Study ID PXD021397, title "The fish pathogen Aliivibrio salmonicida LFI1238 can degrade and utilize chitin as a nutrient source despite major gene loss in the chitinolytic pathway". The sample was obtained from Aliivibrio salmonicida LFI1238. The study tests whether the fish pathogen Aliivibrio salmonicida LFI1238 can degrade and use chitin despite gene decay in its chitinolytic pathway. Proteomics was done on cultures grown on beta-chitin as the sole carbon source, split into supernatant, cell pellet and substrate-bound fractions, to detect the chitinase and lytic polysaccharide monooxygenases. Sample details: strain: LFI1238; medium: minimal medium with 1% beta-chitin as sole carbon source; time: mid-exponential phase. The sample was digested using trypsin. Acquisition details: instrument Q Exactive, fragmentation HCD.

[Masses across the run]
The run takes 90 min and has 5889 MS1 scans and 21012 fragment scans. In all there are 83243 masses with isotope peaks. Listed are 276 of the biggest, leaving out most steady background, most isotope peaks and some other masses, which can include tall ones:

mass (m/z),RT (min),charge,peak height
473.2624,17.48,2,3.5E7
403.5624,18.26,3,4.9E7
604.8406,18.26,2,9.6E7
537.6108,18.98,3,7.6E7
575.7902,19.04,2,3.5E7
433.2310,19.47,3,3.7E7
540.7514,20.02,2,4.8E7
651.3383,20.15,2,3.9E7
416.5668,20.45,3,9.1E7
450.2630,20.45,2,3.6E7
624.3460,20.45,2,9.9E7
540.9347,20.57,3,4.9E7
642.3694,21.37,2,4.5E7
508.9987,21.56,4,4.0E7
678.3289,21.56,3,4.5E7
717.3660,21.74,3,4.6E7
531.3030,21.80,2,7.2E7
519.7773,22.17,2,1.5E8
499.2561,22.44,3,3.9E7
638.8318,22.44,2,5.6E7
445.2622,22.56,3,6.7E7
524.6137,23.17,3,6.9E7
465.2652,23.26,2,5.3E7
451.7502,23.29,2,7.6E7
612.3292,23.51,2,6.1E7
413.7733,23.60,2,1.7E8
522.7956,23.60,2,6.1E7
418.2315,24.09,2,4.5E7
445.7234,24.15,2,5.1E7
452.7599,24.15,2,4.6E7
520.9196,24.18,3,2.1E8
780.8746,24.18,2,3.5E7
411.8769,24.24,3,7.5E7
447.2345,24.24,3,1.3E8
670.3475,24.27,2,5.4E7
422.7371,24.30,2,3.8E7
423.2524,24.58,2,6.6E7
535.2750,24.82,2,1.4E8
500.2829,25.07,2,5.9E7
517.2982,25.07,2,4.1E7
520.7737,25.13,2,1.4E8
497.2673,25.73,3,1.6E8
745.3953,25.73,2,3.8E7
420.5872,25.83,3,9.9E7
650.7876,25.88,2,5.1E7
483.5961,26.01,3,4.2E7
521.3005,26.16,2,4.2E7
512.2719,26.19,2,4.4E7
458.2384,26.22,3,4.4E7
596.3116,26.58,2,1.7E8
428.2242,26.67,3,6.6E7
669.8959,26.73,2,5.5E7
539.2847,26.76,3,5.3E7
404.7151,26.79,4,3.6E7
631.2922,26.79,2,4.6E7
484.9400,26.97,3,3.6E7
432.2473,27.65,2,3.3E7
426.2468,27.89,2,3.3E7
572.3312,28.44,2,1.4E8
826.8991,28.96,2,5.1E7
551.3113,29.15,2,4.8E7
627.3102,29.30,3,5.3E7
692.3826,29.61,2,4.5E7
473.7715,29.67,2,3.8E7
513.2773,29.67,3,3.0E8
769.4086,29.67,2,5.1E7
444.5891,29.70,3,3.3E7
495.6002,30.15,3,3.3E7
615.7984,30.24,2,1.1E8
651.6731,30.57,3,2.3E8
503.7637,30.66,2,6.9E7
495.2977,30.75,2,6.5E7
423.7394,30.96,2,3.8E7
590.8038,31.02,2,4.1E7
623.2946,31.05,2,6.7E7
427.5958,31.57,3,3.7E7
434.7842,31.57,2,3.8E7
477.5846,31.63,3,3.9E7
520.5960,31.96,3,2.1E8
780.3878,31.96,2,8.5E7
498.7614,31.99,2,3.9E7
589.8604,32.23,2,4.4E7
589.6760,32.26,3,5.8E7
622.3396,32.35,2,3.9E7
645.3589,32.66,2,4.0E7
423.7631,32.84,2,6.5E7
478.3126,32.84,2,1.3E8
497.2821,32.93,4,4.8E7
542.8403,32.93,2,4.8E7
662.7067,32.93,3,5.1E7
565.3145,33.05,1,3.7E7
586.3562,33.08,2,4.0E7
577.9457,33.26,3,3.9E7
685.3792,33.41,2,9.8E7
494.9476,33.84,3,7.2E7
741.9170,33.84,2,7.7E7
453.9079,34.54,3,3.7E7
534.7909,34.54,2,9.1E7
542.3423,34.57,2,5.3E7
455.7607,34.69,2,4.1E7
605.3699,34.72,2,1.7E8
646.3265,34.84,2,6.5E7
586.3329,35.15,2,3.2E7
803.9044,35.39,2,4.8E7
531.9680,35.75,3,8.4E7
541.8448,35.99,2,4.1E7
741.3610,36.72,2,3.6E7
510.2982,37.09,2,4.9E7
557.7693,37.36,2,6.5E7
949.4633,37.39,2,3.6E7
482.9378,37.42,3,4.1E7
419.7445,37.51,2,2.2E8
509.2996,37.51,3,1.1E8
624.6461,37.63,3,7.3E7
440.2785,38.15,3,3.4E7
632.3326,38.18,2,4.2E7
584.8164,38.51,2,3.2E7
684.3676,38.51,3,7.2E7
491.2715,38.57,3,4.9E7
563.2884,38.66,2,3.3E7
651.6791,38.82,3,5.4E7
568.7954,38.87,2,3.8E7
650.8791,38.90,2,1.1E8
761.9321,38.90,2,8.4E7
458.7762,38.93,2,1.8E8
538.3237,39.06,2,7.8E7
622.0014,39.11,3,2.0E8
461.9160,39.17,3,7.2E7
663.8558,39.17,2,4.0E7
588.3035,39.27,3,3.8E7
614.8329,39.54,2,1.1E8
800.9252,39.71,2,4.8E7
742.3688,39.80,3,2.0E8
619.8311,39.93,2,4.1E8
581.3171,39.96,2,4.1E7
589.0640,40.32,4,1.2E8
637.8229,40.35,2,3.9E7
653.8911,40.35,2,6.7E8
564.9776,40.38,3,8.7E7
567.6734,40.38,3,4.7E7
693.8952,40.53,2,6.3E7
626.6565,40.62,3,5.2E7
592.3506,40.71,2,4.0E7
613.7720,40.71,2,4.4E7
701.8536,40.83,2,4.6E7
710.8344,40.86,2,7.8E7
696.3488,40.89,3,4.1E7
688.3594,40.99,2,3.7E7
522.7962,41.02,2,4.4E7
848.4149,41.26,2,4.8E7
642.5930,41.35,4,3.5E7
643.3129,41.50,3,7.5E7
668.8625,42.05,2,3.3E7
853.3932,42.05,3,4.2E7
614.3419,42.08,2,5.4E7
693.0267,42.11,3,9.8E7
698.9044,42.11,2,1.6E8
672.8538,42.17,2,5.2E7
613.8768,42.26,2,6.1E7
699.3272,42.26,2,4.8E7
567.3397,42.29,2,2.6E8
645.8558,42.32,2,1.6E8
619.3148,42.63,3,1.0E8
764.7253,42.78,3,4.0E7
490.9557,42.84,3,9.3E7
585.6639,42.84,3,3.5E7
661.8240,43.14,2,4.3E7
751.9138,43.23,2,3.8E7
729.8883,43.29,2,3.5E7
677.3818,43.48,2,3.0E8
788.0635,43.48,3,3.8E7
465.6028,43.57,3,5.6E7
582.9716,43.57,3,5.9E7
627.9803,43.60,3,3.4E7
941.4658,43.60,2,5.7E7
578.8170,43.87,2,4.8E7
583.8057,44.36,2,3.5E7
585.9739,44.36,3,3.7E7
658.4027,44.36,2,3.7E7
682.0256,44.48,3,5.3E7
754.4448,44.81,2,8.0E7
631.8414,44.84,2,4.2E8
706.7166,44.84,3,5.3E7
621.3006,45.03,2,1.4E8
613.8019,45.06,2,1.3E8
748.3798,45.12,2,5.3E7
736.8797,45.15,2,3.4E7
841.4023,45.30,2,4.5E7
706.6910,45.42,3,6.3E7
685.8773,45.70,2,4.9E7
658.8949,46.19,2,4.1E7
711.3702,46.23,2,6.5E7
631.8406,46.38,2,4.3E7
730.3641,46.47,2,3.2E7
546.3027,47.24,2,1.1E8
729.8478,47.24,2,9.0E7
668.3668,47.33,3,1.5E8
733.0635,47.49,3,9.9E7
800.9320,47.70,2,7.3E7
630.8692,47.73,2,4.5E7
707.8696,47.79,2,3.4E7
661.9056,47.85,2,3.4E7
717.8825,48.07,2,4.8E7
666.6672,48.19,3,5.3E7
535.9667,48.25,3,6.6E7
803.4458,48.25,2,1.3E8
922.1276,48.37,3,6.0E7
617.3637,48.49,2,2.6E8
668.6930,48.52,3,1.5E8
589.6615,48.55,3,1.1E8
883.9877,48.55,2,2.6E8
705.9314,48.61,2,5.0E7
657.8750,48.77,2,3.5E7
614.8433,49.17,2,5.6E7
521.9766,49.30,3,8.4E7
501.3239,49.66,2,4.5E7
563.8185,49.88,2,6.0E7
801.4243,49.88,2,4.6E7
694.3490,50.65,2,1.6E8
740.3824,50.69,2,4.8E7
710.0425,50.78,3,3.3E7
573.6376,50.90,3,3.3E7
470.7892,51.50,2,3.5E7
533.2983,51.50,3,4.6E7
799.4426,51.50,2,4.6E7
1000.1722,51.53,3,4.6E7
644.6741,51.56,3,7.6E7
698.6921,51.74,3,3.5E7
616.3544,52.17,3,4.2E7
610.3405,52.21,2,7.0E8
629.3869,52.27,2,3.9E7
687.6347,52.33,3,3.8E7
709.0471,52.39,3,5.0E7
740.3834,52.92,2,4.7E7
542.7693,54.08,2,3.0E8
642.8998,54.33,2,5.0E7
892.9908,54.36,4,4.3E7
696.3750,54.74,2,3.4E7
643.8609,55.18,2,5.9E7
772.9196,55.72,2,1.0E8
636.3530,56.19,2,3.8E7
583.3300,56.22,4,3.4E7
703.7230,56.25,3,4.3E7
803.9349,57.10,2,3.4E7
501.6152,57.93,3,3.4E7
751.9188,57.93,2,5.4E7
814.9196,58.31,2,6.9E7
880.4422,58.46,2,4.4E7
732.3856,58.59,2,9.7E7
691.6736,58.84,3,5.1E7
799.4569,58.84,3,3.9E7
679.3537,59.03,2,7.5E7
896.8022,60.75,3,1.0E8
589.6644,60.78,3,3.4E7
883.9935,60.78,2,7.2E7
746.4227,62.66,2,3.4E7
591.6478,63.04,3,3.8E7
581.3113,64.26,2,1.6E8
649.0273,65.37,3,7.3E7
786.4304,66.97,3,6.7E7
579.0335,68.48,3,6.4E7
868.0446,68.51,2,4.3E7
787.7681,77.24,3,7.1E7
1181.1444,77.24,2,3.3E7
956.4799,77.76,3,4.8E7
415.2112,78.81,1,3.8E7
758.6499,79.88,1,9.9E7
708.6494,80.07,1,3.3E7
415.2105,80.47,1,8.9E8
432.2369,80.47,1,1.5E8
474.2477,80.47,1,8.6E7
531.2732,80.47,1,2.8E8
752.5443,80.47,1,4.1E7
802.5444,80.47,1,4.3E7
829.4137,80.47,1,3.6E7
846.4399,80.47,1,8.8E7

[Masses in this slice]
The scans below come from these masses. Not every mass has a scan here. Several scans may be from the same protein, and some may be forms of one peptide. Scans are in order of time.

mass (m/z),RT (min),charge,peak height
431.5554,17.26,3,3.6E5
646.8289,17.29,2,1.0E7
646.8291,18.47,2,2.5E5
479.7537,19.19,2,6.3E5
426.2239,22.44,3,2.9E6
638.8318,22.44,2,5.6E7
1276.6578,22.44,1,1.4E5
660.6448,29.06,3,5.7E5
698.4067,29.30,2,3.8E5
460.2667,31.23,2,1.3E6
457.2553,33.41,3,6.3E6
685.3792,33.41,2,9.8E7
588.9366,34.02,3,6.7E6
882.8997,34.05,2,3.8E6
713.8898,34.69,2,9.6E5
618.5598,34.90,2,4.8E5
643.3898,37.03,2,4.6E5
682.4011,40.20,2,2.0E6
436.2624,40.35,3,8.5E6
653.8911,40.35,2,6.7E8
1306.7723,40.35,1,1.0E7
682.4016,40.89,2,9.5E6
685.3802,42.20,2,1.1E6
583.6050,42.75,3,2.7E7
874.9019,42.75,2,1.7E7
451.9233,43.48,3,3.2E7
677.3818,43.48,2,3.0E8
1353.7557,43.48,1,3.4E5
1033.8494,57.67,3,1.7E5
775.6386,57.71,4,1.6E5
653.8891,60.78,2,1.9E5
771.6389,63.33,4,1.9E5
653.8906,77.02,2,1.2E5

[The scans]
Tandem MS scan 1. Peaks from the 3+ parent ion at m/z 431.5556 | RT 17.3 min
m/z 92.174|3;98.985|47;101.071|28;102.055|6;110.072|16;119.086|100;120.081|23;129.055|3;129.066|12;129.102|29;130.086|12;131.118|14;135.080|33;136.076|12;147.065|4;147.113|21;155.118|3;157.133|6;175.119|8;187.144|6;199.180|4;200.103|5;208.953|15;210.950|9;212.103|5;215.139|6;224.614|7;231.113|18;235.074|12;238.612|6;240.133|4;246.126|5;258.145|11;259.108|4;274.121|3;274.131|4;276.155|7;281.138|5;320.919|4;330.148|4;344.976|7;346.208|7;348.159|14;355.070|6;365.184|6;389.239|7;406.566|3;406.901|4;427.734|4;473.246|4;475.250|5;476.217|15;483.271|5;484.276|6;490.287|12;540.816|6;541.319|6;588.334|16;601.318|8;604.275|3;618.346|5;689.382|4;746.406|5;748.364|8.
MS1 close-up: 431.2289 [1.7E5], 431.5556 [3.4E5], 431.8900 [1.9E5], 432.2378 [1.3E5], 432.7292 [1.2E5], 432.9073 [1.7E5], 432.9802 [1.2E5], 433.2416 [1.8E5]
Fragment ions: imm. Q (101.071), imm. E (102.055), y_1-H2O (129.102), y_1-NH3 (130.086), y_1 (147.113), int AGA (200.103), b_2 (235.074), y_2-H2O (258.145), y_2 (276.155), b_3-H2O (330.148), b_3 (348.159), y_3 (389.239), b_4 (476.217), y_4 (490.287), y_5-NH3 (601.318), b_6 (604.275), y_5 (618.346), y_6 (689.382), y_7 (746.406)
Match: M[Oxidation]SIQAGAQTLEK
Match confidence: 0.99
From: Alanine dehydrogenase (aladh, B6ENN0)

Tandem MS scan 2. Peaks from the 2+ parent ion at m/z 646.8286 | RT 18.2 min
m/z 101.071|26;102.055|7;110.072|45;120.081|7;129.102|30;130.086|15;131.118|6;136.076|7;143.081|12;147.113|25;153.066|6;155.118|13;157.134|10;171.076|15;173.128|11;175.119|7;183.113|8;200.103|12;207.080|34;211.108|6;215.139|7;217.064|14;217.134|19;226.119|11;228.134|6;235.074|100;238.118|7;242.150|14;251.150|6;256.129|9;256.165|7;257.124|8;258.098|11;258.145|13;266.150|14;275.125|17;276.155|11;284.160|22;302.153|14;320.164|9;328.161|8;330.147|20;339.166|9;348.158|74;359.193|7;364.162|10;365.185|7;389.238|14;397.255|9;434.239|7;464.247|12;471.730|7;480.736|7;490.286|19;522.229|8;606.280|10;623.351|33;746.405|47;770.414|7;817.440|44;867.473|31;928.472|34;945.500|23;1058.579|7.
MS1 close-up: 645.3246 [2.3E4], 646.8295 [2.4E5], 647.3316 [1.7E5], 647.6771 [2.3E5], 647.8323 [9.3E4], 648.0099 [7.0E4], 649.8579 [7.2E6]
Same neutral mass as scan 1, in a different charge state. The peaks in common include scan 1's b_2, b_3, y_1, y_2, y_3, y_4 and y_7.
Fragment ions: imm. Q (101.071), imm. E (102.055), y_1-H2O (129.102), y_1-NH3 (130.086), y_1 (147.113), b_2-CH4SO (171.076), int QA (200.103), a_2 (207.080), int TL (215.139), b_2-H2O (217.064), b_2 (235.074), int IQ (242.150), int QAG (257.124), y_2-H2O (258.145), y_2 (276.155), b_3-CH4SO (284.160), a_3 (320.164), int QAGA (328.161), b_3-H2O (330.147), b_3 (348.158), y_3 (389.238), y_9-H2O++ (464.247), y_4 (490.286), y_7 (746.405), y_8 (817.440), y_9-NH3 (928.472), y_9 (945.500), y_10 (1058.579)
Match: M[Oxidation]SIQAGAQTLEK
Match confidence: 0.99
From: Alanine dehydrogenase (aladh, B6ENN0)

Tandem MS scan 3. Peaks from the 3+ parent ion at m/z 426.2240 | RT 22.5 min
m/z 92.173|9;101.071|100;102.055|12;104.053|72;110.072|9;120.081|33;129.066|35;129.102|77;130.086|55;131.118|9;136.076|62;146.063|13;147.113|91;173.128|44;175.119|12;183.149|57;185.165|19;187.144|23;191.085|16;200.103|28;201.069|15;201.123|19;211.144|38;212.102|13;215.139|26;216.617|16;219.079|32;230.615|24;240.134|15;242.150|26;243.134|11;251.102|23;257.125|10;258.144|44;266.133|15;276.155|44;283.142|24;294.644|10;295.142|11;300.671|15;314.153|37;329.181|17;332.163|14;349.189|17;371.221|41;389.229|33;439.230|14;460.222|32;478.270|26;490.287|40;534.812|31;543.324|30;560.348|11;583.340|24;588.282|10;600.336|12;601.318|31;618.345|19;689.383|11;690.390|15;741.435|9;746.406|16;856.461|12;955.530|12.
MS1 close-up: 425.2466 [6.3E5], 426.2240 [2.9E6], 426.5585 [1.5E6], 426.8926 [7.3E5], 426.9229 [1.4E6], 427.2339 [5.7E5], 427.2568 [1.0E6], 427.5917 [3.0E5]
Against scan 2, this peptide measures about 15.99 Da lighter. The peaks in common include that scan's y_1, y_2, y_4 and y_7. Shifted by that mass: that scan's b_2 to 219.079, b_3 to 332.163.
Fragment ions: imm. Q (101.071), imm. E (102.055), imm. M (104.053), y_1-H2O (129.102), y_1-NH3 (130.086), y_1 (147.113), a_2 (191.085), int AGA (200.103), b_2-H2O (201.069), b_2 (219.079), int QAG (257.125), y_2-H2O (258.144), y_2 (276.155), y_5-H2O++ (300.671), b_3-H2O (314.153), int SIQ (329.181), b_3 (332.163), b_4 (460.222), y_4 (490.287), b_6 (588.282), y_5-H2O (600.336), y_5-NH3 (601.318), y_5 (618.345), y_6 (689.383), y_7 (746.406)
Match: MSIQAGAQTLEK
Match confidence: 0.99
From: Alanine dehydrogenase (aladh, B6ENN0)

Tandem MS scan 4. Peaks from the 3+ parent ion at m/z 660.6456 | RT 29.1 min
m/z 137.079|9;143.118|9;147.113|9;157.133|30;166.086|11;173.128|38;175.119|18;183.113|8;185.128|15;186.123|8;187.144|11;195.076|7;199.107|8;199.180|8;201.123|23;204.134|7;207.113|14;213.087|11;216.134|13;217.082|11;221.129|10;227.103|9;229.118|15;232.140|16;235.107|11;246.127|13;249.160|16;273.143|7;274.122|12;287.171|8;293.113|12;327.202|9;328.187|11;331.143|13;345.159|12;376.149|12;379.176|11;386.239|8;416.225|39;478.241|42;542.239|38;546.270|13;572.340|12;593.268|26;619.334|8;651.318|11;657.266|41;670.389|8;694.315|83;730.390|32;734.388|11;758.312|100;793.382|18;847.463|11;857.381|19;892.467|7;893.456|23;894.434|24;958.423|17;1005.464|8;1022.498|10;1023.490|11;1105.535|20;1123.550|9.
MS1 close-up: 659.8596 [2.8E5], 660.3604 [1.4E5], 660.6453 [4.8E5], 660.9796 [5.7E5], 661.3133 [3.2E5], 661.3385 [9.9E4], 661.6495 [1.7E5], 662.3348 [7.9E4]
Fragment ions: y_1 (175.119), b_2-NH3 (199.107), b_2 (216.134), y_2 (232.140), b_3 (287.171), int AVC[Carbamidomethyl] (331.143), int C[Carbamidomethyl]IA (345.159), y_3 (379.176), b_4 (386.239), y_4-CH4SO (478.241), y_4 (542.239), b_5 (546.270), y_5-CH4SO (593.268), y_5 (657.266), y_6-CH4SO (694.315), b_7 (730.390), y_6 (758.312), y_7-CH4SO (793.382), y_7 (857.381), b_8 (893.456), y_8-CH4SO (894.434), y_8 (958.423), b_9-NH3 (1005.464), b_9 (1022.498), b_10-H2O (1105.535), b_10 (1123.550)
Match: SKAVC[Carbamidomethyl]IAYETVTDYM[Oxidation]GR
Match confidence: 0.99
From: Alanine dehydrogenase (aladh, B6ENN0)

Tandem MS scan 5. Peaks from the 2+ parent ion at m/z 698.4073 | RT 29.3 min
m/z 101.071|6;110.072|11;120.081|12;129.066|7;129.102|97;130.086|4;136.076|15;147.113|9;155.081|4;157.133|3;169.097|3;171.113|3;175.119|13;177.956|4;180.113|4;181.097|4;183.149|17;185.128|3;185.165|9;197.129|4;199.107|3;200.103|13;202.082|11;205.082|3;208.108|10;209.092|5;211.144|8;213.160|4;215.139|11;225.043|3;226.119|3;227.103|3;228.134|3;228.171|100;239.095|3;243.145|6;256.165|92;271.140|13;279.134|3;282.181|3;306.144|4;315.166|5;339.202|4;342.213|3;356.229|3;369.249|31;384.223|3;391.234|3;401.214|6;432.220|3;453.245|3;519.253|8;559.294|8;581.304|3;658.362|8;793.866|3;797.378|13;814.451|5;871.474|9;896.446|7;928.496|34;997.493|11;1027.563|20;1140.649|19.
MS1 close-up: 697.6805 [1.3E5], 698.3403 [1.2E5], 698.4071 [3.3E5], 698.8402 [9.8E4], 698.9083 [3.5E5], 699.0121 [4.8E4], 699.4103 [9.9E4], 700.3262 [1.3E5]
Fragment ions: int GA-CO (101.071), int GA (129.066), a_1 (129.102), y_1 (175.119), int VI-CO (185.165), int VI (213.160), int VGA (228.134), a_2 (228.171), b_2 (256.165), int VGGG (271.140), b_3 (369.249), y_6 (559.294), y_7 (658.362), y_9 (814.451), y_10 (871.474), y_11 (928.496), y_12 (1027.563), y_13 (1140.649)
Match: [Carbamidomethyl]-VVIVGGGVVGANAAR
Match confidence: 0.70
Lower-ranked matches: something unlisted, probability 0.30
From: Alanine dehydrogenase (aladh, B6ENN0), if the peptide is right

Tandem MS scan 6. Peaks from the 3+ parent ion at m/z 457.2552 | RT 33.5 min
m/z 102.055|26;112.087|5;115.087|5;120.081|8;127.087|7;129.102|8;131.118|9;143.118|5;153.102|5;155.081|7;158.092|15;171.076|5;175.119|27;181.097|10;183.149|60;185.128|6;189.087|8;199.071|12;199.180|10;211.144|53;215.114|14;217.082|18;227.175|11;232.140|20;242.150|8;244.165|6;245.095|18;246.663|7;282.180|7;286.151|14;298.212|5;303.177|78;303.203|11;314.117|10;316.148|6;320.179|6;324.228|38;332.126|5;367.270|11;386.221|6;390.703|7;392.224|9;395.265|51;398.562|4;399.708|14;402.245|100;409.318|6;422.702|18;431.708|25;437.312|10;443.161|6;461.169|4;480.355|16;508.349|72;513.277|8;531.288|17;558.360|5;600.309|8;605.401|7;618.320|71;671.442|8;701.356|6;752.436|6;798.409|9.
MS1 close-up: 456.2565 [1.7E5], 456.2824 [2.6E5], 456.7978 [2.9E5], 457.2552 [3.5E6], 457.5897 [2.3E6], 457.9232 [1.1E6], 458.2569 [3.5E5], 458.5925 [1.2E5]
Fragment ions: imm. E (102.055), imm. R-NH3 (112.087), y_1-NH3 (158.092), y_1 (175.119), a_2 (183.149), int LA (185.128), int SE-CO (189.087), int SE-H2O (199.071), int LL-CO (199.180), b_2 (211.144), y_2-NH3 (215.114), int SE (217.082), int LL (227.175), y_2 (232.140), int PM[Oxidation] (245.095), int LAP (282.180), y_3-NH3 (286.151), int LLA (298.212), y_3 (303.177), int PM[Oxidation]S-H2O (314.117), int SEV (316.148), b_3 (324.228), int PM[Oxidation]S (332.126), int PLLA (395.265), y_8-CH4SO++ (399.708), y_4 (402.245), a_4 (409.318), y_8-H2O++ (422.702), y_8++ (431.708), b_4 (437.312), int PM[Oxidation]SE (461.169), a_5 (480.355), b_5 (508.349), y_5-H2O (513.277), y_5 (531.288), y_6-H2O (600.309), b_6 (605.401), y_6 (618.320), y_7-CH4SO (701.356), b_7 (752.436), y_8-CH4SO (798.409)
Match: LPLLAPM[Oxidation]SEVAGR
Match confidence: 0.98
From: Alanine dehydrogenase (aladh, B6ENN0)

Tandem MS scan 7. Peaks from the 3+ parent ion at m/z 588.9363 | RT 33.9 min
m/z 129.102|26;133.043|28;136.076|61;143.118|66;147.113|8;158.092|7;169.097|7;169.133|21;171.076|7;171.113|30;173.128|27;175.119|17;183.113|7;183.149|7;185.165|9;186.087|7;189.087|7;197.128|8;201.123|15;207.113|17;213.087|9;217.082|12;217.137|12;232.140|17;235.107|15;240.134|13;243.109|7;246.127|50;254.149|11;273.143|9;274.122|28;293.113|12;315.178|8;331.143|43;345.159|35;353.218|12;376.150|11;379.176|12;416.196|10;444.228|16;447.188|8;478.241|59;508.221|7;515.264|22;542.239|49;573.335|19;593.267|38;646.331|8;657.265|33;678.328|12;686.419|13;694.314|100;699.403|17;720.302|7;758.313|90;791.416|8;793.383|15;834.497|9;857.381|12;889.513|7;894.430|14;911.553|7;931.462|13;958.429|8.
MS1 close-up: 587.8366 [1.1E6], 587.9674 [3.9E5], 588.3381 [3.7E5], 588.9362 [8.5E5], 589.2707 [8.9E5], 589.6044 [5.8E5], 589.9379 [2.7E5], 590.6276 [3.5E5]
Compared with scan 4, the neutral mass is about 215.13 Da lighter. The peaks in common include scan 4's y_1, y_2, y_3, y_4, y_5, y_6, y_7 and y_8. Moved by the same mass: scan 4's b_4 to 171.113 (b_2 here), b_5 to 331.143 (b_3 here), b_7 to 515.264 (b_5 here), b_8 to 678.328 (b_6 here).
Fragment ions: imm. C(cam) (133.043), imm. Y (136.076), a_2 (143.118), y_1-NH3 (158.092), b_2 (171.113), y_1 (175.119), y_2 (232.140), y_3-CH4SO (315.178), b_3 (331.143), int C[Carbamidomethyl]IA (345.159), y_3 (379.176), b_4 (444.228), y_4-CH4SO (478.241), int C[Carbamidomethyl]IAY (508.221), b_5 (515.264), y_4 (542.239), y_5-CH4SO (593.267), y_5 (657.265), b_6 (678.328), y_6-CH4SO (694.314), y_6 (758.313), y_7-CH4SO (793.383), y_7 (857.381), y_8-CH4SO (894.430), y_8 (958.429)
Match: AVC[Carbamidomethyl]IAYETVTDYM[Oxidation]GR
Match confidence: 0.99
From: Alanine dehydrogenase (aladh, B6ENN0)

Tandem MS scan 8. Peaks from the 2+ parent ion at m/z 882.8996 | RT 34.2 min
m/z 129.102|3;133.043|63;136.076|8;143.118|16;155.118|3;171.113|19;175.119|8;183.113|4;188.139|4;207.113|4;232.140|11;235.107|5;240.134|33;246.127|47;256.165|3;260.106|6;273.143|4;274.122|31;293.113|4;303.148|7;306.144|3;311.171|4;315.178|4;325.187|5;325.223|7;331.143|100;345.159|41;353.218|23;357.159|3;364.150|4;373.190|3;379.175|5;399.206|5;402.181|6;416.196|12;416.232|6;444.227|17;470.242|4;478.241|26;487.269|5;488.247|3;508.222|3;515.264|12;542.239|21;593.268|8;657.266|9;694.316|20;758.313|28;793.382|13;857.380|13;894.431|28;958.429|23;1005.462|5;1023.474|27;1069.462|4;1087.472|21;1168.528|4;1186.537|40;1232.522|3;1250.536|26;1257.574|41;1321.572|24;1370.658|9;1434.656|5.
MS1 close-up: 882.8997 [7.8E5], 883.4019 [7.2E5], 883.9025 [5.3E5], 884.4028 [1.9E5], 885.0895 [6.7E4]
The same neutral mass as scan 7, in a different charge state and at about the same time. Shared peaks include that scan's y_1, y_2, y_3, y_4, y_5, y_6, y_7 and y_8.
Fragment ions: imm. C(cam) (133.043), imm. Y (136.076), a_2 (143.118), b_2 (171.113), y_1 (175.119), y_2 (232.140), a_3 (303.148), y_3-CH4SO (315.178), b_3 (331.143), int C[Carbamidomethyl]IA (345.159), int AYE (364.150), int VC[Carbamidomethyl]I (373.190), y_3 (379.175), a_4 (416.232), b_4 (444.227), y_4-CH4SO (478.241), a_5 (487.269), int C[Carbamidomethyl]IAY (508.222), b_5 (515.264), y_4 (542.239), y_5-CH4SO (593.268), y_5 (657.266), y_6-CH4SO (694.316), y_6 (758.313), y_7-CH4SO (793.382), y_7 (857.380), y_8-CH4SO (894.431), y_8 (958.429), y_9-CH4SO (1023.474), y_9-H2O (1069.462), y_9 (1087.472), y_10-CH4SO (1186.537), y_10-H2O (1232.522), y_10 (1250.536), y_11-CH4SO (1257.574), y_11 (1321.572), y_12-CH4SO (1370.658), y_12 (1434.656)
Match: AVC[Carbamidomethyl]IAYETVTDYM[Oxidation]GR
Match confidence: 0.99
From: Alanine dehydrogenase (aladh, B6ENN0)

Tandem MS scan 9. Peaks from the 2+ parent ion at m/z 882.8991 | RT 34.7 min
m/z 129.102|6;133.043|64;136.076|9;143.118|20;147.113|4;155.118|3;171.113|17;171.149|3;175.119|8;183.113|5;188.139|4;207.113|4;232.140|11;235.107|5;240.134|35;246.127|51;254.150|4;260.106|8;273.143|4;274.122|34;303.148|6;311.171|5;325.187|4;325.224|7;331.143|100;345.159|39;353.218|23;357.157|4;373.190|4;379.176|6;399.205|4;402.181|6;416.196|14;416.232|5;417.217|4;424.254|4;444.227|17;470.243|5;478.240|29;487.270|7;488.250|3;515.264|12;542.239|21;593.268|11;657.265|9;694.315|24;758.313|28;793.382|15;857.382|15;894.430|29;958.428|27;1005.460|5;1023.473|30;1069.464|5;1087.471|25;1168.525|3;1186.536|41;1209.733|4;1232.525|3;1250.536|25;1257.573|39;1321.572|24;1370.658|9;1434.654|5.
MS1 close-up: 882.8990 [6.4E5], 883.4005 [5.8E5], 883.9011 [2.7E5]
Same precursor as scan 8 and at about the same time. Recurring here: scan 8's y_5, y_6, y_7, y_8, y_9, y_10, y_11 and y_12.
Fragment ions: imm. C(cam) (133.043), imm. Y (136.076), a_2 (143.118), b_2 (171.113), y_1 (175.119), y_2 (232.140), a_3 (303.148), b_3 (331.143), int C[Carbamidomethyl]IA (345.159), int VC[Carbamidomethyl]I (373.190), y_3 (379.176), a_4 (416.232), b_4 (444.227), y_4-CH4SO (478.240), a_5 (487.270), b_5 (515.264), y_4 (542.239), y_5-CH4SO (593.268), y_5 (657.265), y_6-CH4SO (694.315), y_6 (758.313), y_7-CH4SO (793.382), y_7 (857.382), y_8-CH4SO (894.430), y_8 (958.428), y_9-CH4SO (1023.473), y_9-H2O (1069.464), y_9 (1087.471), y_10-CH4SO (1186.536), y_10-H2O (1232.525), y_10 (1250.536), y_11-CH4SO (1257.573), y_11 (1321.572), y_12-CH4SO (1370.658), y_12 (1434.654)
Match: AVC[Carbamidomethyl]IAYETVTDYM[Oxidation]GR
Match confidence: 0.99
From: Alanine dehydrogenase (aladh, B6ENN0)

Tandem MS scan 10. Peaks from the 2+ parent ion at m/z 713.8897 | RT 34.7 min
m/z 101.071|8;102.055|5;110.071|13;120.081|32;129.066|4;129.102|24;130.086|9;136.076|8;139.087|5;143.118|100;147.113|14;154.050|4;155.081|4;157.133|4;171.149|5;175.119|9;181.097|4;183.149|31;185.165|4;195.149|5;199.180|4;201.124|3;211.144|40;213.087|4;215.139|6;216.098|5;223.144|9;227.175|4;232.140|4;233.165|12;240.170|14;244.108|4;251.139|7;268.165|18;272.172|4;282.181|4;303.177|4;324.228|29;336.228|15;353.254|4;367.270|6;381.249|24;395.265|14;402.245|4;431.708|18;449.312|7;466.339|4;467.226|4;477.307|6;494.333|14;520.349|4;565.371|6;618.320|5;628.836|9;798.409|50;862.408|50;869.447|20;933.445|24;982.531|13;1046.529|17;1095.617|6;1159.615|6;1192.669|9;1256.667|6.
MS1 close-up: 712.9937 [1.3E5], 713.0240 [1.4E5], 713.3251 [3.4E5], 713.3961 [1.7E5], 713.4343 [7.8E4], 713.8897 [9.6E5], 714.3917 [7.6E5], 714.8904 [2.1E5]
Against scan 6, this peptide measures about 57.02 Da heavier. The peaks in common include scan 6's y_1, y_2, y_3, y_4, y_6 and y_8++. Moved by the same mass: that scan's b_2 to 268.165, b_3 to 381.249, b_4 to 494.333, b_5 to 565.371.
Fragment ions: int AG-CO (101.071), imm. E (102.055), int AG (129.066), a_1 (143.118), y_1 (175.119), int PL-CO (183.149), int LL-CO (199.180), int PL (211.144), int LL (227.175), y_2 (232.140), a_2 (240.170), b_2 (268.165), int LAP (282.181), y_3 (303.177), int PLL (324.228), a_3 (353.254), b_3 (381.249), int PLLA (395.265), y_4 (402.245), y_8++ (431.708), a_4 (466.339), y_9++ (467.226), b_4 (494.333), b_5 (565.371), y_6 (618.320), y_12++ (628.836), y_8-CH4SO (798.409), y_8 (862.408), y_9-CH4SO (869.447), y_9 (933.445), y_10-CH4SO (982.531), y_10 (1046.529), y_11-CH4SO (1095.617), y_11 (1159.615), y_12-CH4SO (1192.669), y_12 (1256.667)
Match: [Carbamidomethyl]-LPLLAPM[Oxidation]SEVAGR
Match confidence: 0.75
Lower-ranked matches: something unlisted, probability 0.25
From: Alanine dehydrogenase (aladh, B6ENN0), if the peptide is right

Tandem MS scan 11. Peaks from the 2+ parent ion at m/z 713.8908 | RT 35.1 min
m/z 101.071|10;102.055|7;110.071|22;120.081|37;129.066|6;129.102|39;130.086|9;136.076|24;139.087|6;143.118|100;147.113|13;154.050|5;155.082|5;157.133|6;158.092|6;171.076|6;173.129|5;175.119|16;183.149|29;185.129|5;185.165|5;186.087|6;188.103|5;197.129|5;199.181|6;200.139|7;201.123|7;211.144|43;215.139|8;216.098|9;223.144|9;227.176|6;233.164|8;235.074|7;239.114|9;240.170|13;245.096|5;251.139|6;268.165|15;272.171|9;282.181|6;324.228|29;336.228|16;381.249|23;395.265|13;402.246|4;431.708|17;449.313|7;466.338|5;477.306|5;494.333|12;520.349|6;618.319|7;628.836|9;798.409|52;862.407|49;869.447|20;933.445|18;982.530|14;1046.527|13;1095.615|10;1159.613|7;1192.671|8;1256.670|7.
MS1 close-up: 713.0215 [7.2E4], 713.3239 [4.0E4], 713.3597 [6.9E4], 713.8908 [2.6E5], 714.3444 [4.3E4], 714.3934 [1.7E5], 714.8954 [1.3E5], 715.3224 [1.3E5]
Against scan 6, this peptide measures about 57.02 Da heavier. The peaks in common include that scan's y_1, y_4, y_6 and y_8++. Shifted by that mass: that scan's b_2 to 268.165, b_3 to 381.249, b_4 to 494.333.
Fragment ions: imm. E (102.055), a_1 (143.118), y_1-NH3 (158.092), y_1 (175.119), a_2 (240.170), b_2 (268.165), int LAP (282.181), int PLL (324.228), b_3 (381.249), int PLLA (395.265), y_4 (402.246), y_8++ (431.708), a_4 (466.338), b_4 (494.333), y_6 (618.319), y_12++ (628.836), y_8-CH4SO (798.409), y_8 (862.407), y_9-CH4SO (869.447), y_9 (933.445), y_10-CH4SO (982.530), y_10 (1046.527), y_11-CH4SO (1095.615), y_11 (1159.613), y_12-CH4SO (1192.671), y_12 (1256.670)
Match: [Carbamidomethyl]-LPLLAPM[Oxidation]SEVAGR
Match confidence: 0.75
Lower-ranked matches: something unlisted, probability 0.25
From: Alanine dehydrogenase (aladh, B6ENN0), if the peptide is right

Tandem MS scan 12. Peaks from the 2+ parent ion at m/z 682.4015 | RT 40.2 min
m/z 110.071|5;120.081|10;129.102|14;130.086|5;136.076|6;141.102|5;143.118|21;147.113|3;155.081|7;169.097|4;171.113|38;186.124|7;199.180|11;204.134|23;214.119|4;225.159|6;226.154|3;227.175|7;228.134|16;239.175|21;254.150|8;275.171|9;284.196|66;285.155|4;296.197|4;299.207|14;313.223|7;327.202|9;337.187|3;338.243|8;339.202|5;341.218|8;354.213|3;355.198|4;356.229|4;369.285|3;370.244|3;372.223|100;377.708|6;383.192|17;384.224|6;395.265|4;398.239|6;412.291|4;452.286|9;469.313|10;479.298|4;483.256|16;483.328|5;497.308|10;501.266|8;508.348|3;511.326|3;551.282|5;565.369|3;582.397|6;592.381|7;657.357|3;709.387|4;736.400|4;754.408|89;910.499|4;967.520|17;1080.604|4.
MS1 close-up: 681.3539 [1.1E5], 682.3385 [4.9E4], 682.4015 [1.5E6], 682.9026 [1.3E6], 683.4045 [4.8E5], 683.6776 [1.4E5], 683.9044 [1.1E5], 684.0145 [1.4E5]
Fragment ions: nothing assigned
Match: no confident match

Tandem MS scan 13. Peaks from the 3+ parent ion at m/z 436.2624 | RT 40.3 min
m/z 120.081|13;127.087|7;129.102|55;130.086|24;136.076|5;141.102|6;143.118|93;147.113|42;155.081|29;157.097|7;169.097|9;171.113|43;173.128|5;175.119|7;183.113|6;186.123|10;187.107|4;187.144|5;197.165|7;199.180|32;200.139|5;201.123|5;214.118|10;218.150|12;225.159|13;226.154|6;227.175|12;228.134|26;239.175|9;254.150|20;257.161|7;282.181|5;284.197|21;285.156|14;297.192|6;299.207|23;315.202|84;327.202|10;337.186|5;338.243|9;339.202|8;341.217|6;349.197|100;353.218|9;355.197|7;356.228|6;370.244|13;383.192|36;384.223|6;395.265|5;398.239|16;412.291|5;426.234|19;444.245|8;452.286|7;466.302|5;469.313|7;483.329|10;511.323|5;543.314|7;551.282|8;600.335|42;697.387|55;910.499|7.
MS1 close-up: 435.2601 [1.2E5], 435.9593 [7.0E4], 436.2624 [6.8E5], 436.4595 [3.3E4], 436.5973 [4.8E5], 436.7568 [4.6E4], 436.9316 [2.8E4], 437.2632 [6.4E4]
Fragment ions: int PG-CO (127.087), y_1-H2O (129.102), y_1-NH3 (130.086), int PA-CO (141.102), a_2 (143.118), y_1 (147.113), int PG (155.081), int GV (157.097), int PA (169.097), b_2 (171.113), int LL-CO (199.180), y_2-H2O (200.139), y_2-NH3 (201.123), int GGV (214.118), y_2 (218.150), int LL (227.175), int LGG (228.134), int GVP (254.150), b_3 (284.197), y_3-H2O (297.192), y_3 (315.202), int LGGV (327.202), int LLGG (341.217), y_7++ (349.197), int VPGV (353.218), int PGVE (383.192), y_4-H2O (426.234), y_4 (444.245), a_6 (483.329), b_6 (511.323), y_5 (543.314), int PGVEPA (551.282), y_6 (600.335), y_7 (697.387), y_10 (910.499)
Match: GLLLGGVPGVEPAK
Match confidence: 0.99
From: Alanine dehydrogenase (aladh, B6ENN0)

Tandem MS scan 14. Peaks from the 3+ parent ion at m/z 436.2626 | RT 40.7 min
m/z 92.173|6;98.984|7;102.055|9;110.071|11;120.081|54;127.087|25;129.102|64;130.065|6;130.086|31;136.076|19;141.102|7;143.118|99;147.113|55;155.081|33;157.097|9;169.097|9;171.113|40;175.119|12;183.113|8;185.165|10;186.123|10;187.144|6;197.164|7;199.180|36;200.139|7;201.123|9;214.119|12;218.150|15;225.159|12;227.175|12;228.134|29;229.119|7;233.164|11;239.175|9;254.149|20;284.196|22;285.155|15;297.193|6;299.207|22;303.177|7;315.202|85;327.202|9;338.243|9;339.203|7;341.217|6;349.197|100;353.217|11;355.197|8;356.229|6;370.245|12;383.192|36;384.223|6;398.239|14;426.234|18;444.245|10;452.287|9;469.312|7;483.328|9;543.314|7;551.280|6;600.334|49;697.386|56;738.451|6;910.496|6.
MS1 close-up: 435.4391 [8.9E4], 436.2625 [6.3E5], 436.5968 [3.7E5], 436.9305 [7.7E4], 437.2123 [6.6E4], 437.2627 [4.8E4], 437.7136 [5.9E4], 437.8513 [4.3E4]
Same precursor as scan 13 and at about the same time. Recurring here: scan 13's y_2, y_3, y_4, y_5, y_6, y_7, y_7++ and y_10.
Fragment ions: imm. E (102.055), int PG-CO (127.087), y_1-H2O (129.102), y_1-NH3 (130.086), int PA-CO (141.102), a_2 (143.118), y_1 (147.113), int PG (155.081), int GV (157.097), int PA (169.097), b_2 (171.113), int LL-CO (199.180), y_2-H2O (200.139), y_2-NH3 (201.123), int GGV (214.119), y_2 (218.150), int LL (227.175), int LGG (228.134), int VE (229.119), int GVP (254.149), b_3 (284.196), y_3-H2O (297.193), y_3 (315.202), int LGGV (327.202), int LLGG (341.217), y_7++ (349.197), int VPGV (353.217), int PGVE (383.192), y_4-H2O (426.234), y_4 (444.245), y_5 (543.314), int PGVEPA (551.280), y_6 (600.334), y_7 (697.386), y_10 (910.496)
Match: GLLLGGVPGVEPAK
Match confidence: 0.99
From: Alanine dehydrogenase (aladh, B6ENN0)

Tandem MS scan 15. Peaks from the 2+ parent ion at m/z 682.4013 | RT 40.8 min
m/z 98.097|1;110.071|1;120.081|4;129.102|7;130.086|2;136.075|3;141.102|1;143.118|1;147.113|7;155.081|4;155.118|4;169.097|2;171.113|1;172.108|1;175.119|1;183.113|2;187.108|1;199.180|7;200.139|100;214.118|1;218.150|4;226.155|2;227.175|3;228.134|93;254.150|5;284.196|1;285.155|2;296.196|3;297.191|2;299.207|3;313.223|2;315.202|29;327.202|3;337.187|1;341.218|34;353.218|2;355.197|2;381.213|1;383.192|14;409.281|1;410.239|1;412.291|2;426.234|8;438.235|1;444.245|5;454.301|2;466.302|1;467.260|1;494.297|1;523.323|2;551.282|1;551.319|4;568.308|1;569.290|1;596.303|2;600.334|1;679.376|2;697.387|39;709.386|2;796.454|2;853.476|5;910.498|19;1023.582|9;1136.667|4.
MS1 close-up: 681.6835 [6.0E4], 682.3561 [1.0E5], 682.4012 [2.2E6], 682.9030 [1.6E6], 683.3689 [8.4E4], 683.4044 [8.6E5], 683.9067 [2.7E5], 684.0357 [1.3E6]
Compared with scan 14, this peptide measures about 57.02 Da heavier. Recurring here: that scan's y_1, y_2, y_3, y_4, y_6, y_7 and y_10. Moved by the same mass: that scan's b_2 to 228.134, b_3 to 341.218.
Fragment ions: y_1-H2O (129.102), y_1-NH3 (130.086), int PA-CO (141.102), int LG-CO (143.118), y_1 (147.113), int PG (155.081), int PA (169.097), int LG (171.113), int LL-CO (199.180), a_2 (200.139), int GGV (214.118), y_2 (218.150), int LL (227.175), b_2 (228.134), int GVP (254.150), int LLG (284.196), y_3-H2O (297.191), a_3 (313.223), y_3 (315.202), int LGGV (327.202), b_3 (341.218), int VPGV (353.218), int PGVE (383.192), y_4-H2O (426.234), y_4 (444.245), b_4 (454.301), int PGVEPA (551.282), y_6 (600.334), y_7-H2O (679.376), y_7 (697.387), y_8 (796.454), y_9 (853.476), y_10 (910.498), y_11 (1023.582), y_12 (1136.667)
Match: [Carbamidomethyl]-GLLLGGVPGVEPAK
Match confidence: 0.70
Lower-ranked matches: something unlisted, probability 0.30
From: Alanine dehydrogenase (aladh, B6ENN0), if the peptide is right

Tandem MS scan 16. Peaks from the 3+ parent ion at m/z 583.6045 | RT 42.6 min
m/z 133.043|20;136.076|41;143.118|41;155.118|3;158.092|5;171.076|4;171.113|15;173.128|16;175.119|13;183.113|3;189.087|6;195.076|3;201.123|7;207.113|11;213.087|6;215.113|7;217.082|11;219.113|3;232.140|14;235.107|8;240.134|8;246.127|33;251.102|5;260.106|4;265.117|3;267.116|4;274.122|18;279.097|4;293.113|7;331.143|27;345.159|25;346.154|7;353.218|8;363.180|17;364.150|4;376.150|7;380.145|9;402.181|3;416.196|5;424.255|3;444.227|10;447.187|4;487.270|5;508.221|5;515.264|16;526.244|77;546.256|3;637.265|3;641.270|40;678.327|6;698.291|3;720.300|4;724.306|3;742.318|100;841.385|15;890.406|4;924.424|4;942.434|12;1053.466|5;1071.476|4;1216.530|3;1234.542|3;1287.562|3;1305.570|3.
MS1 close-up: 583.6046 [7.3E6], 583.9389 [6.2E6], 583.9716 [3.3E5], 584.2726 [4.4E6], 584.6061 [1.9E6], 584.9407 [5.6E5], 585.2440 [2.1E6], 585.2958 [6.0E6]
Relative to scan 9, the neutral mass is about 15.99 Da lighter. Recurring here: scan 9's b_2, b_3, b_4, b_5, y_1 and y_2. Shifted by that mass: scan 9's y_3 to 363.180, y_4 to 526.244, y_5 to 641.270, y_6 to 742.318, y_7 to 841.385.
Fragment ions: imm. C(cam) (133.043), imm. Y (136.076), a_2 (143.118), y_1-NH3 (158.092), b_2 (171.113), int TV-CO (173.128), y_1 (175.119), int TV-H2O (183.113), int TD-CO (189.087), int TV (201.123), int AY-CO (207.113), y_2-NH3 (215.113), int TD (217.082), y_2 (232.140), int AY (235.107), int C[Carbamidomethyl]I-CO (246.127), int DY-CO (251.102), int VC[Carbamidomethyl] (260.106), int YE-CO (265.117), int C[Carbamidomethyl]I (274.122), int DY (279.097), int YE (293.113), b_3 (331.143), int C[Carbamidomethyl]IA (345.159), y_3-NH3 (346.154), y_3 (363.180), int AYE (364.150), int TDY (380.145), b_4 (444.227), a_5 (487.270), int C[Carbamidomethyl]IAY (508.221), b_5 (515.264), y_4 (526.244), y_5 (641.270), b_6 (678.327), y_6-H2O (724.306), y_6 (742.318), y_7 (841.385), b_8-H2O (890.406), y_8-H2O (924.424), y_8 (942.434), y_9-H2O (1053.466), y_9 (1071.476), y_10-H2O (1216.530), y_10 (1234.542), y_11-H2O (1287.562), y_11 (1305.570)
Match: AVC[Carbamidomethyl]IAYETVTDYMGR
Match confidence: 0.99
From: Alanine dehydrogenase (aladh, B6ENN0)

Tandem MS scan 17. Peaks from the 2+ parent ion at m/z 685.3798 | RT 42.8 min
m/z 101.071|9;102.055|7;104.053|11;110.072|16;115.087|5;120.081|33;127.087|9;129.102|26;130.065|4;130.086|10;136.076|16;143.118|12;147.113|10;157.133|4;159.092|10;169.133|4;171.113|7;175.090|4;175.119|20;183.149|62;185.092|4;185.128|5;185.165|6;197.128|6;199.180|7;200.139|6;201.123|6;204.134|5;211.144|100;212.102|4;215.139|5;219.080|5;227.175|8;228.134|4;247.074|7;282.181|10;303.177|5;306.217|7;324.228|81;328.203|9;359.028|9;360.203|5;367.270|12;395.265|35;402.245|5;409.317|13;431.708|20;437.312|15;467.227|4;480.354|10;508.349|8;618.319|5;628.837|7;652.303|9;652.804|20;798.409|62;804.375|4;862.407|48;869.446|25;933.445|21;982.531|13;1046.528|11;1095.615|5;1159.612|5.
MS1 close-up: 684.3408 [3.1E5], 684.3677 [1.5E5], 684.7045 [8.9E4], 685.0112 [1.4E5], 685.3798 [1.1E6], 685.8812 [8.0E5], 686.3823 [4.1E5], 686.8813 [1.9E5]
The same neutral mass as scan 6, at another charge, but 9 min later. Shared peaks include that scan's b_3, b_4, b_5, y_1, y_3, y_4, y_6 and y_8++.
Fragment ions: imm. E (102.055), imm. M (104.053), int VA-CO (143.118), int LA-CO (157.133), int VA (171.113), y_1 (175.119), a_2 (183.149), int LA (185.128), int LL-CO (199.180), b_2 (211.144), int LL (227.175), int VAG (228.134), int LAP (282.181), y_3 (303.177), b_3-H2O (306.217), b_3 (324.228), int PLLA (395.265), y_4 (402.245), a_4 (409.317), y_8++ (431.708), b_4 (437.312), y_9++ (467.227), a_5 (480.354), b_5 (508.349), y_6 (618.319), y_12++ (628.837), y_8-CH4SO (798.409), y_8 (862.407), y_9-CH4SO (869.446), y_9 (933.445), y_10-CH4SO (982.531), y_10 (1046.528), y_11-CH4SO (1095.615), y_11 (1159.612)
Match: LPLLAPM[Oxidation]SEVAGR
Match confidence: 0.99
From: Alanine dehydrogenase (aladh, B6ENN0)

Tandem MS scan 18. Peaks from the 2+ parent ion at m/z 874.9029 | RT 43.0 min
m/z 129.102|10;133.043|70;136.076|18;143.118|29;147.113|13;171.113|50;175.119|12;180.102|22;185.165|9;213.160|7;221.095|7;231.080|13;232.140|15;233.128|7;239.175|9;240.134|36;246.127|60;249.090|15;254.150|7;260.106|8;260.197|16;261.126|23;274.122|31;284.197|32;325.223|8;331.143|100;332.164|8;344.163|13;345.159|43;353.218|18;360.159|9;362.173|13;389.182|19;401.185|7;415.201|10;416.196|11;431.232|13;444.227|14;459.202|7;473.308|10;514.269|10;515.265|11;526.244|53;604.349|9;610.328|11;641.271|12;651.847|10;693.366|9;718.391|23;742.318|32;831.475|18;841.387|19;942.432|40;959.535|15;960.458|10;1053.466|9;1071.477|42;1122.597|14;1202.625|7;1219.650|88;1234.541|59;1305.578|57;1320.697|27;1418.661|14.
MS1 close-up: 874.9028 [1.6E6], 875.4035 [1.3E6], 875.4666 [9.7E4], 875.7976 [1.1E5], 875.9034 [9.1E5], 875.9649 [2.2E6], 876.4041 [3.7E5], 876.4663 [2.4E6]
The same neutral mass as scan 16, in a different charge state and at about the same time. The peaks in common include scan 16's y_4, y_5, y_6, y_7, y_8, y_9, y_10 and y_11.
Fragment ions: imm. C(cam) (133.043), imm. Y (136.076), a_2 (143.118), b_2 (171.113), y_1 (175.119), y_2 (232.140), int C[Carbamidomethyl]I-CO (246.127), int VC[Carbamidomethyl] (260.106), int C[Carbamidomethyl]I (274.122), b_3 (331.143), int C[Carbamidomethyl]IA (345.159), b_4 (444.227), b_5 (515.265), y_4 (526.244), y_5 (641.271), y_6 (742.318), y_7 (841.387), y_8 (942.432), y_9-H2O (1053.466), y_9 (1071.477), y_10 (1234.541), y_11 (1305.578), y_12 (1418.661)
Match: AVC[Carbamidomethyl]IAYETVTDYMGR
Match confidence: 0.99
From: Alanine dehydrogenase (aladh, B6ENN0)

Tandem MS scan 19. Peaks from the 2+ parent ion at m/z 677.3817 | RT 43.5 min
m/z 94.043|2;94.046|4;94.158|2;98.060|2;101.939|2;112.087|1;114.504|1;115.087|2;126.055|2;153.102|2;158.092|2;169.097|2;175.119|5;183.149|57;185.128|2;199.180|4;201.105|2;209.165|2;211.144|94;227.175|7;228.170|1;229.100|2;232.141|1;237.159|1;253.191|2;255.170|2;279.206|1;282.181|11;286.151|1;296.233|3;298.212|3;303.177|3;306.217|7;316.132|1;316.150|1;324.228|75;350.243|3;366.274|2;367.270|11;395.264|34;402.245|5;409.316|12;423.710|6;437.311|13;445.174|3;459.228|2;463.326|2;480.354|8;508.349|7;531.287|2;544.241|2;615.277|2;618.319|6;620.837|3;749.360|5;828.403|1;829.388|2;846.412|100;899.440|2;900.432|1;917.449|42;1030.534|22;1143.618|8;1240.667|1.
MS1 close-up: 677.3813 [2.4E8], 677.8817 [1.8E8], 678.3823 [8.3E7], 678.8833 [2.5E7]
Against scan 6, the neutral mass is about 15.99 Da lighter. Recurring here: that scan's b_4, b_5, y_1, y_2, y_3, y_4, y_5 and y_6. Shifted by that mass, divided by the ion's charge: that scan's y_8++ to 423.710.
Fragment ions: imm. R-NH3 (112.087), y_1-NH3 (158.092), int AP (169.097), y_1 (175.119), a_2 (183.149), int LA (185.128), int LL-CO (199.180), int PM-CO (201.105), b_2 (211.144), int LL (227.175), int PM (229.100), y_2 (232.141), int LAP (282.181), y_3-NH3 (286.151), a_3 (296.233), int LLA (298.212), y_3 (303.177), b_3-H2O (306.217), int PMS (316.132), int SEV (316.150), b_3 (324.228), int PLLA (395.264), y_4 (402.245), a_4 (409.316), y_8++ (423.710), b_4 (437.311), int PMSE (445.174), y_9++ (459.228), a_5 (480.354), b_5 (508.349), y_5 (531.287), int PMSEV (544.241), int PMSEVA (615.277), y_6 (618.319), y_12++ (620.837), y_7 (749.360), y_8-H2O (828.403), y_8-NH3 (829.388), y_8 (846.412), y_9-H2O (899.440), y_9 (917.449), y_10 (1030.534), y_11 (1143.618), y_12 (1240.667)
Match: LPLLAPMSEVAGR
Match confidence: 0.99
From: Alanine dehydrogenase (aladh, B6ENN0)

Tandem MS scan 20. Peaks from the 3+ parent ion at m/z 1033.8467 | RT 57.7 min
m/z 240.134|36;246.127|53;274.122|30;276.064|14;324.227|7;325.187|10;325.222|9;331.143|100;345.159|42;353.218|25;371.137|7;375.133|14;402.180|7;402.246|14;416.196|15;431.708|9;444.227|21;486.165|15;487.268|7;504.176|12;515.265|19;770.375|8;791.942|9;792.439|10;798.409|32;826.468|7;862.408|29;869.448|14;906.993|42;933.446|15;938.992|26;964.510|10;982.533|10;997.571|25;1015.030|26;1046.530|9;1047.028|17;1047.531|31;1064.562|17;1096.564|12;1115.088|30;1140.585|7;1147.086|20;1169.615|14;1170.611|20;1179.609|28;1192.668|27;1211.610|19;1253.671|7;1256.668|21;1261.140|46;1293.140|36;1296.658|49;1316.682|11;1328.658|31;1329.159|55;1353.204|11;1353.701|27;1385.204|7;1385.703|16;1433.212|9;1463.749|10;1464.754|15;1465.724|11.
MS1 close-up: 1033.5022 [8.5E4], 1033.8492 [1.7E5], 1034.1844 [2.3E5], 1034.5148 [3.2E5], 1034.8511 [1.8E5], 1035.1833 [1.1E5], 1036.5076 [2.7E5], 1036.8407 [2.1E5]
Against scan 7, the neutral mass is about 1334.73 Da heavier. The peaks in common include scan 7's b_3, b_4 and b_5.
Fragment ions: int LPL (324.227), b_3 (331.143), int C[Carbamidomethyl]IA (345.159), y_4 (402.246), y_8++ (431.708), b_4 (444.227), a_5 (487.268), b_5 (515.265), y_15++ (791.942), y_15++ M+1 (792.439), y_8-CH4SO (798.409), y_8 (862.408), y_9-CH4SO (869.448), y_17-CH4SO++ (906.993), y_9 (933.446), y_17++ (938.992), y_10-CH4SO (982.533), y_19-CH4SO++ (1015.030), y_10 (1046.530), y_19++ (1047.028), y_19++ M+1 (1047.531), y_20-CH4SO++ (1064.562), y_20++ (1096.564), y_21-CH4SO++ (1115.088), y_21++ (1147.086), y_22-CH4SO++ (1179.609), y_12-CH4SO (1192.668), y_22++ (1211.610), y_12 (1256.668), y_23-CH4SO++ (1261.140), y_23++ (1293.140), y_24-CH4SO++ (1296.658), y_24++ (1328.658), y_24++ M+1 (1329.159), y_25-CH4SO++ (1353.204), y_25-CH4SO++ M+1 (1353.701), y_25++ (1385.204), y_25++ M+1 (1385.703)
Match: AVC[Carbamidomethyl]IAYETVTDYMGRLPLLAPM[Oxidation]SEVAGR
Match confidence: 0.99
From: Alanine dehydrogenase (aladh, B6ENN0)
Looks chimeric with: EVC[Carbamidomethyl]DVFFGDPLNNEGLLK, charge 2, m/z 1033.50; its peaks: b_4 (504.176), y_9 (997.571), y_11 (1169.615), y_12 (1316.682), y_13 (1463.749)

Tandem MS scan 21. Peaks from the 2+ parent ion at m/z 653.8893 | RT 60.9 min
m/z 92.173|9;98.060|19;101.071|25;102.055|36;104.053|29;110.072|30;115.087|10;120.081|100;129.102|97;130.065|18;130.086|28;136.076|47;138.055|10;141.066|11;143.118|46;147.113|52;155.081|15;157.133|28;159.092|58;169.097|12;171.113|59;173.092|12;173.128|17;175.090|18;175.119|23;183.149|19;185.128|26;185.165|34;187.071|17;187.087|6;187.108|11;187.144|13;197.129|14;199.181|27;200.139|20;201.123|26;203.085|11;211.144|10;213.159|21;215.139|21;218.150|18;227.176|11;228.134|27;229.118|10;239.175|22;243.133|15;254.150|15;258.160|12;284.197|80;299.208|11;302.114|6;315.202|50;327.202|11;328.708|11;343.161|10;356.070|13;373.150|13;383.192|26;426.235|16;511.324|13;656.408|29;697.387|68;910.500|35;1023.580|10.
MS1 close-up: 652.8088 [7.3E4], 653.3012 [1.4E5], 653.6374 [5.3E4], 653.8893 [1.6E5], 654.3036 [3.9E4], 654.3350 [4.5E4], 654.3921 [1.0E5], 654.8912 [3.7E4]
The same neutral mass as scan 13, at another charge, but 21 min later. Shared peaks include scan 13's b_2, b_3, b_6, y_1, y_2, y_3, y_7 and y_10.
Fragment ions: imm. E (102.055), y_1-H2O (129.102), y_1-NH3 (130.086), a_2 (143.118), y_1 (147.113), b_2 (171.113), y_2-H2O (200.139), y_2-NH3 (201.123), y_2 (218.150), int LGG (228.134), int GVP (254.150), b_3 (284.197), y_3 (315.202), int LGGV (327.202), int PGVE (383.192), y_4-H2O (426.235), b_6 (511.324), y_7 (697.387), y_10 (910.500), y_11 (1023.580)
Match: GLLLGGVPGVEPAK
Match confidence: 0.99
From: Alanine dehydrogenase (aladh, B6ENN0)

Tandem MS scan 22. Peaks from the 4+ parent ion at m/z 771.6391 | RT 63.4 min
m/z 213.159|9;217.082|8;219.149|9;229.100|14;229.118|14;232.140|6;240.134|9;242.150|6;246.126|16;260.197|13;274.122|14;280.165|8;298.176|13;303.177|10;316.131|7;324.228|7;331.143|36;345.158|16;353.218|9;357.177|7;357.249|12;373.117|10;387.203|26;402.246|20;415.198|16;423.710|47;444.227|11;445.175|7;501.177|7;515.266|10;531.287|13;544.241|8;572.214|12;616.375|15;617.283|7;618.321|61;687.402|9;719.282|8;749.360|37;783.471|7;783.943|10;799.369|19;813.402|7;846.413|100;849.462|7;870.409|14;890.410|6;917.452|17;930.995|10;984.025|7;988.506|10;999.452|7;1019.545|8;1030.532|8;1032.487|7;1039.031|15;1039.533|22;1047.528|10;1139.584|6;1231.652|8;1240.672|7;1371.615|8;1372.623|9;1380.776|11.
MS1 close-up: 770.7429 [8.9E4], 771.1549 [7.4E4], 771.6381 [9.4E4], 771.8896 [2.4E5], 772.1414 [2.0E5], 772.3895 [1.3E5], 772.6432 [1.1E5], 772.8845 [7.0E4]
Compared with scan 20, the neutral mass is about 15.99 Da lighter. Shared peaks include that scan's b_3, b_4, b_5 and y_4. Moved by the same mass, divided by the ion's charge: that scan's y_8 to 846.413, y_8++ to 423.710, y_9 to 917.452, y_10 to 1030.532, y_12 to 1240.672.
Fragment ions: int TD (217.082), int PM (229.100), int EV (229.118), y_2 (232.140), int C[Carbamidomethyl]I-CO (246.126), int C[Carbamidomethyl]I (274.122), y_3 (303.177), int PMS (316.131), int LPL (324.228), b_3 (331.143), int C[Carbamidomethyl]IA (345.158), int EVAG (357.177), y_4 (402.246), y_8-NH3++ (415.198), y_8++ (423.710), b_4 (444.227), int PMSE (445.175), b_5 (515.266), y_5 (531.287), int PMSEV (544.241), y_6 (618.321), y_7 (749.360), y_15++ (783.943), y_8 (846.413), y_16++ (849.462), b_8-H2O (890.410), y_9 (917.452), y_17++ (930.995), y_18++ (988.506), y_10 (1030.532), y_19++ (1039.031), y_19++ M+1 (1039.533), y_12 (1240.672)
Match: AVC[Carbamidomethyl]IAYETVTDYMGRLPLLAPMSEVAGR
Match confidence: 0.99
From: Alanine dehydrogenase (aladh, B6ENN0)

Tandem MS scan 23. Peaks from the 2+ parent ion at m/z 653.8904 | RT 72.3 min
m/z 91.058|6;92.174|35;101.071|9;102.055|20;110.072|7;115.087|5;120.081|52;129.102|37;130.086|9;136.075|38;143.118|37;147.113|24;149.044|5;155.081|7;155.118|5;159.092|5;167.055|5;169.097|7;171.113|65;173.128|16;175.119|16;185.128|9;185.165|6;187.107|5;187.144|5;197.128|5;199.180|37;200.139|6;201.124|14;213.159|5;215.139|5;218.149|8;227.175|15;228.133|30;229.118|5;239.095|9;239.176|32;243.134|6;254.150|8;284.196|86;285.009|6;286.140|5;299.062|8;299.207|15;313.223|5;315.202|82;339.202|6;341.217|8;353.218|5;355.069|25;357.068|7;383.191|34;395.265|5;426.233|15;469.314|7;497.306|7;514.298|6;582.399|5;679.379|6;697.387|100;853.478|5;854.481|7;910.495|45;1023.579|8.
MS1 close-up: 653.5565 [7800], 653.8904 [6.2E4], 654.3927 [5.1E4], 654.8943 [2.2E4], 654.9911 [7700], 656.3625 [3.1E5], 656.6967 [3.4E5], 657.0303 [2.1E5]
Same neutral mass as scan 14, in a different charge state, but 32 min later. Shared peaks include scan 14's b_2, b_3, y_1, y_2, y_3, y_7 and y_10.
Fragment ions: imm. E (102.055), y_1-H2O (129.102), y_1-NH3 (130.086), a_2 (143.118), y_1 (147.113), int PG (155.081), int PA (169.097), b_2 (171.113), int VP (197.128), int LL-CO (199.180), y_2-H2O (200.139), y_2-NH3 (201.124), y_2 (218.149), int LL (227.175), int LGG (228.133), int VE (229.118), int GVP (254.150), b_3 (284.196), int GVE (286.140), y_3 (315.202), int LLGG (341.217), int VPGV (353.218), int PGVE (383.191), y_4-H2O (426.233), y_7-H2O (679.379), y_7 (697.387), y_9 (853.478), y_10 (910.495), y_11 (1023.579)
Match: GLLLGGVPGVEPAK
Match confidence: 0.99
From: Alanine dehydrogenase (aladh, B6ENN0)

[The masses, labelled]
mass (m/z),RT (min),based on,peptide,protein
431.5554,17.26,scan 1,M[Oxidation]SIQAGAQTLEK,aladh
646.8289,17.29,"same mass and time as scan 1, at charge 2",M[Oxidation]SIQAGAQTLEK,aladh
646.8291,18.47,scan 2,M[Oxidation]SIQAGAQTLEK,aladh
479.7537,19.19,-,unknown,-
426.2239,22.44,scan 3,MSIQAGAQTLEK,aladh
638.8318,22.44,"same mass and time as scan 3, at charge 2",MSIQAGAQTLEK,aladh
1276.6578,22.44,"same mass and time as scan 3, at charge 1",MSIQAGAQTLEK,aladh
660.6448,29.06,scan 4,SKAVC[Carbamidomethyl]IAYETVTDYM[Oxidation]GR,aladh
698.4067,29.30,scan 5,[Carbamidomethyl]-VVIVGGGVVGANAAR (uncertain),"aladh, if the peptide is right"
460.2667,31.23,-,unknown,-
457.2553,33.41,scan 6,LPLLAPM[Oxidation]SEVAGR,aladh
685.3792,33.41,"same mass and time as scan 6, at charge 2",LPLLAPM[Oxidation]SEVAGR,aladh
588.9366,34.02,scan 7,AVC[Carbamidomethyl]IAYETVTDYM[Oxidation]GR,aladh
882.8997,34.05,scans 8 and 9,AVC[Carbamidomethyl]IAYETVTDYM[Oxidation]GR,aladh
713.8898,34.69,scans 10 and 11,[Carbamidomethyl]-LPLLAPM[Oxidation]SEVAGR (uncertain),"aladh, if the peptide is right"
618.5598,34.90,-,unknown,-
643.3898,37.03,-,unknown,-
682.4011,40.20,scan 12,unknown,-
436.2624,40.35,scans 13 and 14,GLLLGGVPGVEPAK,aladh
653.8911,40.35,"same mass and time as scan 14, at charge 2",GLLLGGVPGVEPAK,aladh
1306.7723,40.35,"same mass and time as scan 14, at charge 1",GLLLGGVPGVEPAK,aladh
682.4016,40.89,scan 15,[Carbamidomethyl]-GLLLGGVPGVEPAK (uncertain),"aladh, if the peptide is right"
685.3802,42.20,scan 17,LPLLAPM[Oxidation]SEVAGR,aladh
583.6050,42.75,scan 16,AVC[Carbamidomethyl]IAYETVTDYMGR,aladh
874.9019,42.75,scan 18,AVC[Carbamidomethyl]IAYETVTDYMGR,aladh
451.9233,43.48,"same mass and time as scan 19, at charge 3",LPLLAPMSEVAGR,aladh
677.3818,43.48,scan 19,LPLLAPMSEVAGR,aladh
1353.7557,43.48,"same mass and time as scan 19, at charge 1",LPLLAPMSEVAGR,aladh
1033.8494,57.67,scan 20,AVC[Carbamidomethyl]IAYETVTDYMGRLPLLAPM[Oxidation]SEVAGR,aladh
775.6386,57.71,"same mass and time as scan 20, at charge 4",AVC[Carbamidomethyl]IAYETVTDYMGRLPLLAPM[Oxidation]SEVAGR,aladh
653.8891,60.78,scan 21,GLLLGGVPGVEPAK,aladh
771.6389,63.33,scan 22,AVC[Carbamidomethyl]IAYETVTDYMGRLPLLAPMSEVAGR,aladh
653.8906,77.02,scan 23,GLLLGGVPGVEPAK,aladh

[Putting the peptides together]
- Scans 1, 2, 3, 4, 6, 7, 8, 9, 13, 14, 16, 17, 18, 19, 20, 21, 22 and 23: 6 peptides of Alanine dehydrogenase (aladh, B6ENN0). These scans cover residues 110-151 and 157-170 of its 372 residues. Scans 5, 10, 11 and 15 may belong here too.